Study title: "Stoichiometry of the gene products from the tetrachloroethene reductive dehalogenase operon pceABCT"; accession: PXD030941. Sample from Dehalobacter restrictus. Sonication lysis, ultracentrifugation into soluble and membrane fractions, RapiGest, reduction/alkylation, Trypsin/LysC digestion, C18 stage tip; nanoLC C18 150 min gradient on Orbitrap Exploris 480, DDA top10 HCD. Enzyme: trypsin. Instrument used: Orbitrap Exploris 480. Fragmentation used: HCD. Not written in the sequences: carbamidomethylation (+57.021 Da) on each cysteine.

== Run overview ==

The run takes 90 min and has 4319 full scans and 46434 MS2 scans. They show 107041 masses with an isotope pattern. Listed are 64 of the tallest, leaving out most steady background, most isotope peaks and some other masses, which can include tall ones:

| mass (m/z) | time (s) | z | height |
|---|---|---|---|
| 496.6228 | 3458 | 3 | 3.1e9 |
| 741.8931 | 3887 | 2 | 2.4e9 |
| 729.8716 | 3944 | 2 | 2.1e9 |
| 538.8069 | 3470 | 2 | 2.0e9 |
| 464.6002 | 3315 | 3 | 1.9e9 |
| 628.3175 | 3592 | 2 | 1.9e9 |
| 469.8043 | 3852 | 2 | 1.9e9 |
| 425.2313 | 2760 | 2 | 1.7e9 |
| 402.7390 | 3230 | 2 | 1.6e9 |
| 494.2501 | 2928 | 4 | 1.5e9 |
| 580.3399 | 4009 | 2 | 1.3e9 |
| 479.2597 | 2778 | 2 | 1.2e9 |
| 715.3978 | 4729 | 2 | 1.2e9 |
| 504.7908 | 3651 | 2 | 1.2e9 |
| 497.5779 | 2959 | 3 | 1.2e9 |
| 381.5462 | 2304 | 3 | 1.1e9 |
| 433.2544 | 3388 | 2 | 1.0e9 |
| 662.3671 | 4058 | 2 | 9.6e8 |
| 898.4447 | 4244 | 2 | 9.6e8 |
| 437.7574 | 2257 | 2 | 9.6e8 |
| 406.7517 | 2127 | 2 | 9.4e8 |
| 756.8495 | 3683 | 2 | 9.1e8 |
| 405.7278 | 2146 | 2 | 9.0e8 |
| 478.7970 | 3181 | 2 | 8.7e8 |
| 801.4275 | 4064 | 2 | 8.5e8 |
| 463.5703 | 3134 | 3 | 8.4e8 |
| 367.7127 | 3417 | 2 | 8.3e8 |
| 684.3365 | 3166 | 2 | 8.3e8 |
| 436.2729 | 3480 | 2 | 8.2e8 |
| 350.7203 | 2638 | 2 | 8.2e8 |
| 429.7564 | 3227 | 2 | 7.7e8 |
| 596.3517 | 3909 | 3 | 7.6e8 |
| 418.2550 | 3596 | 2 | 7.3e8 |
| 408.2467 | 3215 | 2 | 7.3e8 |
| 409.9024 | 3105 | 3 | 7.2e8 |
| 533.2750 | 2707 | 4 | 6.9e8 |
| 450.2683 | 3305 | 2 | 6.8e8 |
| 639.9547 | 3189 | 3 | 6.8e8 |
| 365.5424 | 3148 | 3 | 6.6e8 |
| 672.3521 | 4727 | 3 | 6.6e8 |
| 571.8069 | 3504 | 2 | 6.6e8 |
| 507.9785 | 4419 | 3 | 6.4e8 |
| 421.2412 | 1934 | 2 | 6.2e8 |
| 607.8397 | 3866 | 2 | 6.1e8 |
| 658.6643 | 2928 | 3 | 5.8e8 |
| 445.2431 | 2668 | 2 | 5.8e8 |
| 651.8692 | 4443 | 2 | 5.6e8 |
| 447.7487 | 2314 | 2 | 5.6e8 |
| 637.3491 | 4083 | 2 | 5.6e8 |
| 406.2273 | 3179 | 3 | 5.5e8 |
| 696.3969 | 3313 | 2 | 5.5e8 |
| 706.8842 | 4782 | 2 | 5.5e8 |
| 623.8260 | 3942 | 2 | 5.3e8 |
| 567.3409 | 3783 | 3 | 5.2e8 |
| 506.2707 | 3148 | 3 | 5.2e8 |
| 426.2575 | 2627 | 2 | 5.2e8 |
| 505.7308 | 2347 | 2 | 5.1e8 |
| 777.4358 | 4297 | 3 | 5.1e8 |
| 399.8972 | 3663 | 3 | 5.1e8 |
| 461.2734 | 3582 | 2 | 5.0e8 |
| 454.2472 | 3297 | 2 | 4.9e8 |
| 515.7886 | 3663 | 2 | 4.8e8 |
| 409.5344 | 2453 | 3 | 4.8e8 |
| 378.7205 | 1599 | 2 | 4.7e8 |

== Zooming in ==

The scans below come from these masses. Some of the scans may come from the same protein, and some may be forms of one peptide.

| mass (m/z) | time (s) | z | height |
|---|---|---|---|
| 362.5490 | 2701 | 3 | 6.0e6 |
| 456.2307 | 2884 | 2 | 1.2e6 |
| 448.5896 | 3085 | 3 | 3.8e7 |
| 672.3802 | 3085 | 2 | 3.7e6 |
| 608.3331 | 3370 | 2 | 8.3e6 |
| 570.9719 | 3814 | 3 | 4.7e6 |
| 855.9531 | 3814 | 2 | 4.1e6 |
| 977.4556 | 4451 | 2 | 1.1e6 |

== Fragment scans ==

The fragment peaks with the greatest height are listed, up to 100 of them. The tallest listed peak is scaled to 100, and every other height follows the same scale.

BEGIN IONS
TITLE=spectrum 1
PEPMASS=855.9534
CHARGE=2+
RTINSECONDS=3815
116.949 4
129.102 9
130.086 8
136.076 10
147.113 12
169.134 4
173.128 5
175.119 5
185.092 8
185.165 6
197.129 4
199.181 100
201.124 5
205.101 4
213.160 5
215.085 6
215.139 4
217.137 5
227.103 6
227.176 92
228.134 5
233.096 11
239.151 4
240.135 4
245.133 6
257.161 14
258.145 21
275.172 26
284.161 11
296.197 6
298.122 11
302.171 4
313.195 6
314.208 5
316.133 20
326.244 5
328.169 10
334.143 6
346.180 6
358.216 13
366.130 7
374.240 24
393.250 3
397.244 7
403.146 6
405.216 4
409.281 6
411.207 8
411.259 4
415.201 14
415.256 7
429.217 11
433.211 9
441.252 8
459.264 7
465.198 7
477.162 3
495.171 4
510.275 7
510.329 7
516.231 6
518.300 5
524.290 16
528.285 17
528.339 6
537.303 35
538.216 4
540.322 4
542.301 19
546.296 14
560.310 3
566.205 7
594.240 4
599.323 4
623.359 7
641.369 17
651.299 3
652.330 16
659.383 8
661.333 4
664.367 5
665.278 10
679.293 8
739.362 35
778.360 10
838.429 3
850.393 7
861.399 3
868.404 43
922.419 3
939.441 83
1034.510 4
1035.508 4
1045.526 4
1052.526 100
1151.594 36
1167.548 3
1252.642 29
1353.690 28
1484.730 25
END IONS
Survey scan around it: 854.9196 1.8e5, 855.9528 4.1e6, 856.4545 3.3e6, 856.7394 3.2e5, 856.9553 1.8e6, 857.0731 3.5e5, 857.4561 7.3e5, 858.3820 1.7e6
Putative peptide: IIMTTVLAESDYVQK
Est. probability: 99%
Alternative assignments: none in contention
Annotation: y1 at 147.113; y2 at 275.172; y3 at 374.240; y4 at 537.303; y5 at 652.330; y6 at 739.362; y7 at 868.404; y8 at 939.441; y9 at 1052.526; y10 at 1151.594; y11 at 1252.642; y12 at 1353.690; y13 at 1484.730; b2 at 227.176; b3 at 358.216; b4 at 459.264; b5 at 560.310; b6 at 659.383; y1-H2O at 129.102; y1-NH3 at 130.086; y2-H2O at 257.161; y2-NH3 at 258.145; y7-H2O at 850.393; y8-NH3 at 922.419; y9-H2O at 1034.510; y9-NH3 at 1035.508; b4-H2O at 441.252; b5-H2O at 542.301; b6-H2O at 641.369; a2 at 199.181; TV-CO internal at 173.128; VL-CO internal at 185.165; TV internal at 201.124; MT-CO internal at 205.101; VL internal at 213.160; MT-H2O internal at 215.085; IM-CO internal at 217.137; VQ internal at 228.134; MT internal at 233.096; IM internal at 245.133; TTV-H2O internal at 284.161; TVL-H2O internal at 296.197; TTV internal at 302.171; TVL internal at 314.208; MTT-H2O internal at 316.133; IMT-H2O internal at 328.169; MTT internal at 334.143; IMT internal at 346.180; SDY internal at 366.130; AESD internal at 403.146; TTVL internal at 415.256; MTTV internal at 433.211; SDYV internal at 465.198; ESDY internal at 495.171; imm Y at 136.076

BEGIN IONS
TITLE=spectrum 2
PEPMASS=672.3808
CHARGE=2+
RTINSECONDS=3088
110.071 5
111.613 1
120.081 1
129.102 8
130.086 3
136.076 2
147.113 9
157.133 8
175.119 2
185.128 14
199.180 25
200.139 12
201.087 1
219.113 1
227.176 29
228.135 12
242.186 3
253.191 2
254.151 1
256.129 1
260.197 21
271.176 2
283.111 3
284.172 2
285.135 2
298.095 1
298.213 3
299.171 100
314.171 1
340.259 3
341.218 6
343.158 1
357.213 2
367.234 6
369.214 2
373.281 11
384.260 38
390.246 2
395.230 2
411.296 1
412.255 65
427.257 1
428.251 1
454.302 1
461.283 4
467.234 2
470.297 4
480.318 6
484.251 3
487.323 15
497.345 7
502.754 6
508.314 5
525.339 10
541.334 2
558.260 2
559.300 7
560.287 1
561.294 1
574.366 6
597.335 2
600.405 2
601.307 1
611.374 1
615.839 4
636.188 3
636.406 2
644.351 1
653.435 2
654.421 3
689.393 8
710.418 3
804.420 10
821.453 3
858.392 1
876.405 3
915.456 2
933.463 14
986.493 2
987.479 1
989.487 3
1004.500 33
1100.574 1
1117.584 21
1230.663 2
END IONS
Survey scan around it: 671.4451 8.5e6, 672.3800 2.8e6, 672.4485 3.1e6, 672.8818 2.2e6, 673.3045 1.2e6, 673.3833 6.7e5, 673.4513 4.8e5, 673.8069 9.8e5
Putative peptide: ILIAEDDLASRK
Est. probability: 99%
Alternative assignments: none in contention
Annotation: y1 at 147.113; y3 at 390.246; y4 at 461.283; y5 at 574.366; y6 at 689.393; y7 at 804.420; y8 at 933.463; y8++ at 467.234; y9 at 1004.500; y9++ at 502.754; y10 at 1117.584; y10++ at 559.300; y11 at 1230.663; y11++ at 615.839; b2 at 227.176; b3 at 340.259; b4 at 411.296; y1-H2O at 129.102; y1-NH3 at 130.086; y8-H2O at 915.456; y9-H2O at 986.493; y9-NH3 at 987.479; a2 at 199.180; LIA internal at 298.213; IAE internal at 314.171; LIAE internal at 427.257

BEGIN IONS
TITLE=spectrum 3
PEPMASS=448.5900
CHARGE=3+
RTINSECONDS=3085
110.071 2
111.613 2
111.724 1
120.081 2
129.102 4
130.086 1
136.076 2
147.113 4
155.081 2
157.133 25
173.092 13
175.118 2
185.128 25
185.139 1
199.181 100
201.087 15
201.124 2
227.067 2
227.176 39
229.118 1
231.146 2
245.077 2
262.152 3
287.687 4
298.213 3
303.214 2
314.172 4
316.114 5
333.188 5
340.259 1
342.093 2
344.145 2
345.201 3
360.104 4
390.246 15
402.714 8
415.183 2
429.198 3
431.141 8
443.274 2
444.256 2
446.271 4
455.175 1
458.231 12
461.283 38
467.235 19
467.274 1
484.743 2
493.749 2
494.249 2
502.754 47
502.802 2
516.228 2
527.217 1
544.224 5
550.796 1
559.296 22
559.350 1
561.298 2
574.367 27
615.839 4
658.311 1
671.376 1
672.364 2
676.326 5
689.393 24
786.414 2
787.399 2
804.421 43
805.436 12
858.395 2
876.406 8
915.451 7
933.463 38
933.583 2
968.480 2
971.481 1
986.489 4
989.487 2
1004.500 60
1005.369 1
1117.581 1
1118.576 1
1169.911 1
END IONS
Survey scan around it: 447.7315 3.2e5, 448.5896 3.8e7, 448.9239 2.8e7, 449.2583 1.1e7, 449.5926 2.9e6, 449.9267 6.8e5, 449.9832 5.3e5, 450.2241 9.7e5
The same neutral mass as scan 2, at another charge and at about the same time. The peaks in common include that scan's y7, y8, y8++, y9, y9++, y10, y10++ and y11++.
Putative peptide: ILIAEDDLASRK
Est. probability: 99%
Alternative assignments: none in contention
Annotation: y1 at 147.113; y2 at 303.214; y3 at 390.246; y4 at 461.283; y4++ at 231.146; y5 at 574.367; y5++ at 287.687; y6 at 689.393; y6++ at 345.201; y7 at 804.421; y7++ at 402.714; y8 at 933.463; y8++ at 467.235; y9 at 1004.500; y9++ at 502.754; y10 at 1117.581; y10++ at 559.296; y11++ at 615.839; b2 at 227.176; b3 at 340.259; y1-H2O at 129.102; y1-NH3 at 130.086; y4-H2O at 443.274; y4-NH3 at 444.256; y6-NH3 at 672.364; y7-H2O at 786.414; y7-NH3 at 787.399; y8-H2O at 915.451; y8-H2O++ at 458.231; y9-H2O at 986.489; y9-H2O++ at 493.749; a2 at 199.181; IA-CO internal at 157.133; AE-CO internal at 173.092; IA internal at 185.128; AE internal at 201.087; DL-CO internal at 201.124; ED-H2O internal at 227.067; DL internal at 229.118; ED internal at 245.077; LIA internal at 298.213; IAE internal at 314.172; AED internal at 316.114; EDD-H2O internal at 342.093; DDL internal at 344.145; EDD internal at 360.104; DDLA internal at 415.183; IAED internal at 429.198; AEDD internal at 431.141; y9-H2O++ iso1 at 494.249; y10 iso1 at 1118.576

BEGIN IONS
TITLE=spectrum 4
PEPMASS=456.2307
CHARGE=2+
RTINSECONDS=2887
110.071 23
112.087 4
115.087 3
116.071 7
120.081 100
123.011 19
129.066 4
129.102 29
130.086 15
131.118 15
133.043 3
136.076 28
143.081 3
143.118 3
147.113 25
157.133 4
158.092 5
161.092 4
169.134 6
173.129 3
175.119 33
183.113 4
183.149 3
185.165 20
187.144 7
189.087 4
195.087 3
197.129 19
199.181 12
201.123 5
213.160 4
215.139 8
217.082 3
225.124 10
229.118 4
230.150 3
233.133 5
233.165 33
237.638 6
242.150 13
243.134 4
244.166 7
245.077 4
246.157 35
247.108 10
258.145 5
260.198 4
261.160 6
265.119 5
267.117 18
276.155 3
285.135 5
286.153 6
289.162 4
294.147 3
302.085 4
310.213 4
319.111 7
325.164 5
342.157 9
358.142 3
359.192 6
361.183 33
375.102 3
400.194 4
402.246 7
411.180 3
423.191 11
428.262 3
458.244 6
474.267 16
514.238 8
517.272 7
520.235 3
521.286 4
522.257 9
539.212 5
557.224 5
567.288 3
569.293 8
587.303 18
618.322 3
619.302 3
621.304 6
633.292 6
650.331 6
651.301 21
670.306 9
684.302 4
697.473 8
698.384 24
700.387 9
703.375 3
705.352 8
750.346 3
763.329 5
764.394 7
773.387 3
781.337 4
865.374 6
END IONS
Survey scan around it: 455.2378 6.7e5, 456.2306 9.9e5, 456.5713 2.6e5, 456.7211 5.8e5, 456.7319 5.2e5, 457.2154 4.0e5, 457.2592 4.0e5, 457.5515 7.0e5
Putative peptide: FLEVM(ox)EK
Est. probability: 99%
Alternative assignments: none in contention
Annotation: y1 at 147.113; y2 at 276.155; y3 at 423.191; y4 at 522.257; y5 at 651.301; y6 at 764.394; b2 at 261.160; y1-H2O at 129.102; y1-NH3 at 130.086; y2-H2O at 258.145; y3-CH4SO at 359.192; y5-CH4SO at 587.303; y5-H2O at 633.292; y6-CH4SO at 700.387; a2 at 233.165; imm F at 120.081

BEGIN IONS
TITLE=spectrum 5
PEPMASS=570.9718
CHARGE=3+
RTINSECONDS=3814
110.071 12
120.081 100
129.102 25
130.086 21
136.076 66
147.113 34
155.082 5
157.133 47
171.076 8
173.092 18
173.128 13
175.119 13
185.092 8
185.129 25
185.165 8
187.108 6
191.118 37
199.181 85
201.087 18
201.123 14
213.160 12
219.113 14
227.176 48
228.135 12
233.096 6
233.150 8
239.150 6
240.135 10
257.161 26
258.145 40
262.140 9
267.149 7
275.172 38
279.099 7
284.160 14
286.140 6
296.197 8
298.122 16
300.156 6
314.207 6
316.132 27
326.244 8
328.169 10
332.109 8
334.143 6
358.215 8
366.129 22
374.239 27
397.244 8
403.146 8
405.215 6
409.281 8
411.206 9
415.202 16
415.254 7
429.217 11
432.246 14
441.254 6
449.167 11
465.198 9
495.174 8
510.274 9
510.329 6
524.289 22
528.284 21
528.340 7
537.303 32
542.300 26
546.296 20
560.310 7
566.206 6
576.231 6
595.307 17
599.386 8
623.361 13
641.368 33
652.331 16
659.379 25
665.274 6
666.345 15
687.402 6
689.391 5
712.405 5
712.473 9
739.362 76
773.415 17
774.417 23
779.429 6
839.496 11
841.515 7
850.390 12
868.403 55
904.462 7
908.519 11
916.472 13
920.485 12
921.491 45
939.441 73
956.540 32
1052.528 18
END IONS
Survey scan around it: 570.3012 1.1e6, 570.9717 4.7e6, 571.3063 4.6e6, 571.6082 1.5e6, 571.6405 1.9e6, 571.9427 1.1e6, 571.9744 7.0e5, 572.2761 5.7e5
Same neutral mass as scan 1, in a different charge state and at about the same time. The peaks in common include that scan's y2, y3, y4, y5, y6, y7, y8 and y9.
Putative peptide: IIMTTVLAESDYVQK
Est. probability: 99%
Alternative assignments: none in contention
Annotation: y1 at 147.113; y2 at 275.172; y3 at 374.239; y4 at 537.303; y5 at 652.331; y6 at 739.362; y7 at 868.403; y8 at 939.441; y9 at 1052.528; b2 at 227.176; b3 at 358.215; b5 at 560.310; b6 at 659.379; y1-H2O at 129.102; y1-NH3 at 130.086; y2-H2O at 257.161; y2-NH3 at 258.145; y7-H2O at 850.390; b4-H2O at 441.254; b5-H2O at 542.300; b6-H2O at 641.368; a2 at 199.181; LA-CO internal at 157.133; AE-CO internal at 173.092; TV-CO internal at 173.128; LA internal at 185.129; VL-CO internal at 185.165; AE internal at 201.087; TV internal at 201.123; VL internal at 213.160; VQ internal at 228.135; MT internal at 233.096; DY internal at 279.099; TVL-H2O internal at 296.197; TVL internal at 314.207; MTT-H2O internal at 316.132; ESD internal at 332.109; MTT internal at 334.143; SDY internal at 366.129; AESD internal at 403.146; TTVL internal at 415.254; SDYV internal at 465.198; ESDY internal at 495.174; imm Y at 136.076

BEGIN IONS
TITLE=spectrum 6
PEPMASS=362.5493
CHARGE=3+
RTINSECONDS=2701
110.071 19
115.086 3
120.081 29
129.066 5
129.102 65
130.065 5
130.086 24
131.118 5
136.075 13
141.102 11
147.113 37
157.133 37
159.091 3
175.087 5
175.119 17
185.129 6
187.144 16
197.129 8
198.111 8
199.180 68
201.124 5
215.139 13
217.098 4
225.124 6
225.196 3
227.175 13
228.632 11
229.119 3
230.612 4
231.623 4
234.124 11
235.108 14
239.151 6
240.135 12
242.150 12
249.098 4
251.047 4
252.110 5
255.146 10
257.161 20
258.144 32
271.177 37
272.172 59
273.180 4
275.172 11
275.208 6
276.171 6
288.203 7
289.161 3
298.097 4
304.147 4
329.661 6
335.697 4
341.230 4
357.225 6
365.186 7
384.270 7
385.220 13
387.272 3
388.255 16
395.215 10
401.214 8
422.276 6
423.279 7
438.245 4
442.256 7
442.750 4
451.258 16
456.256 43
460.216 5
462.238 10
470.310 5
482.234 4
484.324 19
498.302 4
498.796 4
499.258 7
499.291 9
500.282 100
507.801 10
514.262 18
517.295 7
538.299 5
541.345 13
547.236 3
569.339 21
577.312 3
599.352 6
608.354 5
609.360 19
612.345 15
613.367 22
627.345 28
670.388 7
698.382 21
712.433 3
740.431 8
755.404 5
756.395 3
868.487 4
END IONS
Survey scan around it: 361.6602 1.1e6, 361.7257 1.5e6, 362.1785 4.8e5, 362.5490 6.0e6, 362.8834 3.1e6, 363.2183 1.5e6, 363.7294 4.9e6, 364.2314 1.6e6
Putative peptide: AIRDLEIQK
Est. probability: 99%
Alternative assignments: none in contention
Annotation: y1 at 147.113; y2 at 275.172; y3 at 388.255; y4 at 517.295; y7++ at 451.258; y8++ at 507.801; b2 at 185.129; b3 at 341.230; b4 at 456.256; b4++ at 228.632; b5 at 569.339; b6 at 698.382; y1-H2O at 129.102; y1-NH3 at 130.086; y2-H2O at 257.161; y2-NH3 at 258.144; y4-H2O at 499.291; y7-H2O++ at 442.256; y7-NH3++ at 442.750; y8-H2O++ at 498.796; b4-H2O at 438.245; b5-H2O++ at 276.171; a2 at 157.133; a5 at 541.345; a6 at 670.388; IRD internal at 385.220; IRDL internal at 498.302; RDLE internal at 514.262

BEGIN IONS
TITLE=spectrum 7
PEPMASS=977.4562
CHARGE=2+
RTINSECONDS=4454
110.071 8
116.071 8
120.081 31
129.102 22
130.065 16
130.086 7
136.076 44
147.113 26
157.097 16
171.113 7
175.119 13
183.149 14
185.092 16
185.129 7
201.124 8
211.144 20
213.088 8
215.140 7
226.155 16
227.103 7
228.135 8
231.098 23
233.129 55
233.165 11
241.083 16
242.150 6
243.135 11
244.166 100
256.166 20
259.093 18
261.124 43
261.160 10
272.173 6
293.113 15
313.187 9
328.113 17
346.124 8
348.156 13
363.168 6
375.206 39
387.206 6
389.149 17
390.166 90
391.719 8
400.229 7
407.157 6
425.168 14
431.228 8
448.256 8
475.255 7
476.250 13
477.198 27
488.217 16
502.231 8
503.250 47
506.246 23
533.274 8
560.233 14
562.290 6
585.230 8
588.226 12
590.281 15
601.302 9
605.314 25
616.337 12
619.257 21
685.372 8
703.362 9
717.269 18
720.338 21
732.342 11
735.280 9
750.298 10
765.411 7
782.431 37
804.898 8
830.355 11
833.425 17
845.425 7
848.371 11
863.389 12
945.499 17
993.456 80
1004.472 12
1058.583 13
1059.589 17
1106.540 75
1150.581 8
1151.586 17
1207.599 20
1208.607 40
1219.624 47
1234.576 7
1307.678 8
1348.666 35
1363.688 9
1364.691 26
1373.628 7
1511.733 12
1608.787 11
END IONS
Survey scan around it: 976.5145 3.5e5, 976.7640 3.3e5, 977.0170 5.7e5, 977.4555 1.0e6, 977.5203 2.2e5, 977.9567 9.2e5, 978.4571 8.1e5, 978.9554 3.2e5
Putative peptide: EESPYELICLDVMMPK
Est. probability: 99%
Alternative assignments: none in contention
Annotation: y1 at 147.113; y2 at 244.166; y3 at 375.206; y4 at 506.246; y5 at 605.314; y6 at 720.338; y7 at 833.425; y8 at 993.456; y9 at 1106.540; y10 at 1219.624; y11 at 1348.666; y12 at 1511.733; y13 at 1608.787; y13++ at 804.898; b2 at 259.093; b3 at 346.124; b6 at 735.280; b7 at 848.371; b10 at 1234.576; y1-H2O at 129.102; y1-NH3 at 130.086; y2-H2O at 226.155; b2-H2O at 241.083; b3-H2O at 328.113; b4-H2O at 425.168; b5-H2O at 588.226; b6-H2O at 717.269; b7-H2O at 830.355; a2 at 231.098; SP-CO internal at 157.097; SP internal at 185.092; EL-CO internal at 215.140; PY-CO internal at 233.129; EL internal at 243.135; PY internal at 261.124; YE internal at 293.113; SPY internal at 348.156; LIC internal at 387.206; CLD internal at 389.149; PYE internal at 390.166; ESPY internal at 477.198; CLDV internal at 488.217; ICLD internal at 502.231; PYEL internal at 503.250; PYELI internal at 616.337; imm Y at 136.076
Probably mixed in: AALYGIGVGPGDFELMTLK (2+, m/z 976.51): b3 at 256.166; b5 at 476.250; y10 at 1150.581; y11 at 1207.599; y13 at 1363.688

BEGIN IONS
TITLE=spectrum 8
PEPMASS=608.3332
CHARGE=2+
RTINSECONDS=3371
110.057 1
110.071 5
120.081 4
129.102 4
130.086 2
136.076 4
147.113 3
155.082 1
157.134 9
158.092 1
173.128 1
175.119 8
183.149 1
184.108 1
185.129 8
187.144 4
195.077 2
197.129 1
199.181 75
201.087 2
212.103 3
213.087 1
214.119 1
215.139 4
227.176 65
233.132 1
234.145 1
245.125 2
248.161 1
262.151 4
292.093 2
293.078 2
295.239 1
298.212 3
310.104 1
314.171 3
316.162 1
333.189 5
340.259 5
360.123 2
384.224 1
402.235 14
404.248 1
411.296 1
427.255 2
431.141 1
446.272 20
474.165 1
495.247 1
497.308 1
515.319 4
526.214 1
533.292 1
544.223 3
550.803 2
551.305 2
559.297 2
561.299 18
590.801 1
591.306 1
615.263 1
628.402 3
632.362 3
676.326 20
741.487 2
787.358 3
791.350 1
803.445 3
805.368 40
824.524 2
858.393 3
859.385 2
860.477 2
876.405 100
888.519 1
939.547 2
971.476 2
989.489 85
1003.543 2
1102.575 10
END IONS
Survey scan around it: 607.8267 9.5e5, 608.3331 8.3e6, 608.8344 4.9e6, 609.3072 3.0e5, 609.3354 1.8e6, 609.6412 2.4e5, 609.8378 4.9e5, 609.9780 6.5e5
Against scan 2, this peptide measures about 128.10 Da lighter. Recurring here: that scan's b2, b3 and b4. Shifted by that mass: scan 2's y3 to 262.151 (y2 here), y4 to 333.189 (y3 here), y5 to 446.272 (y4 here), y6 to 561.299 (y5 here), y7 to 676.326 (y6 here).
Putative peptide: ILIAEDDLASR
Est. probability: 99%
Alternative assignments: none in contention
Annotation: y1 at 175.119; y2 at 262.151; y3 at 333.189; y4 at 446.272; y5 at 561.299; y6 at 676.326; y7 at 805.368; y8 at 876.405; y9 at 989.489; y9++ at 495.247; y10 at 1102.575; b2 at 227.176; b3 at 340.259; b4 at 411.296; y1-NH3 at 158.092; y2-NH3 at 245.125; y3-NH3 at 316.162; y7-H2O at 787.358; y8-H2O at 858.393; y8-NH3 at 859.385; y9-H2O at 971.476; a2 at 199.181; IA-CO internal at 157.134; IA internal at 185.129; AE internal at 201.087; LIA internal at 298.212; IAE internal at 314.171; LIAE internal at 427.255; AEDD internal at 431.141

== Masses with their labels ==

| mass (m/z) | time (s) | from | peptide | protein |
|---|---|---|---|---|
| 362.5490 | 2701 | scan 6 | AIRDLEIQK | Stage 0 sporulation protein A homolog (A0A857DHM3) |
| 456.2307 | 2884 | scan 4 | FLEVM(ox)EK | Stage 0 sporulation protein A homolog (A0A857DHM3) |
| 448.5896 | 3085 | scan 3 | ILIAEDDLASRK | Stage 0 sporulation protein A homolog (A0A857DHM3) |
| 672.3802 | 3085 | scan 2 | ILIAEDDLASRK | Stage 0 sporulation protein A homolog (A0A857DHM3) |
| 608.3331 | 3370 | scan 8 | ILIAEDDLASR | Stage 0 sporulation protein A homolog (A0A857DHM3) |
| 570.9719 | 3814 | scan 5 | IIMTTVLAESDYVQK | Stage 0 sporulation protein A homolog (A0A857DHM3) |
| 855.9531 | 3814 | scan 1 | IIMTTVLAESDYVQK | Stage 0 sporulation protein A homolog (A0A857DHM3) |
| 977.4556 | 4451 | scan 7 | EESPYELICLDVMMPK | Stage 0 sporulation protein A homolog (A0A857DHM3) |

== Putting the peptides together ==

- Scans 1, 2, 3, 4, 5, 6, 7 and 8: 6 peptides of Stage 0 sporulation protein A homolog (GQ588_04685, A0A857DHM3). These scans cover residues 4-15, 46-61, 70-78, 88-102 and 121-127 of its 135 residues.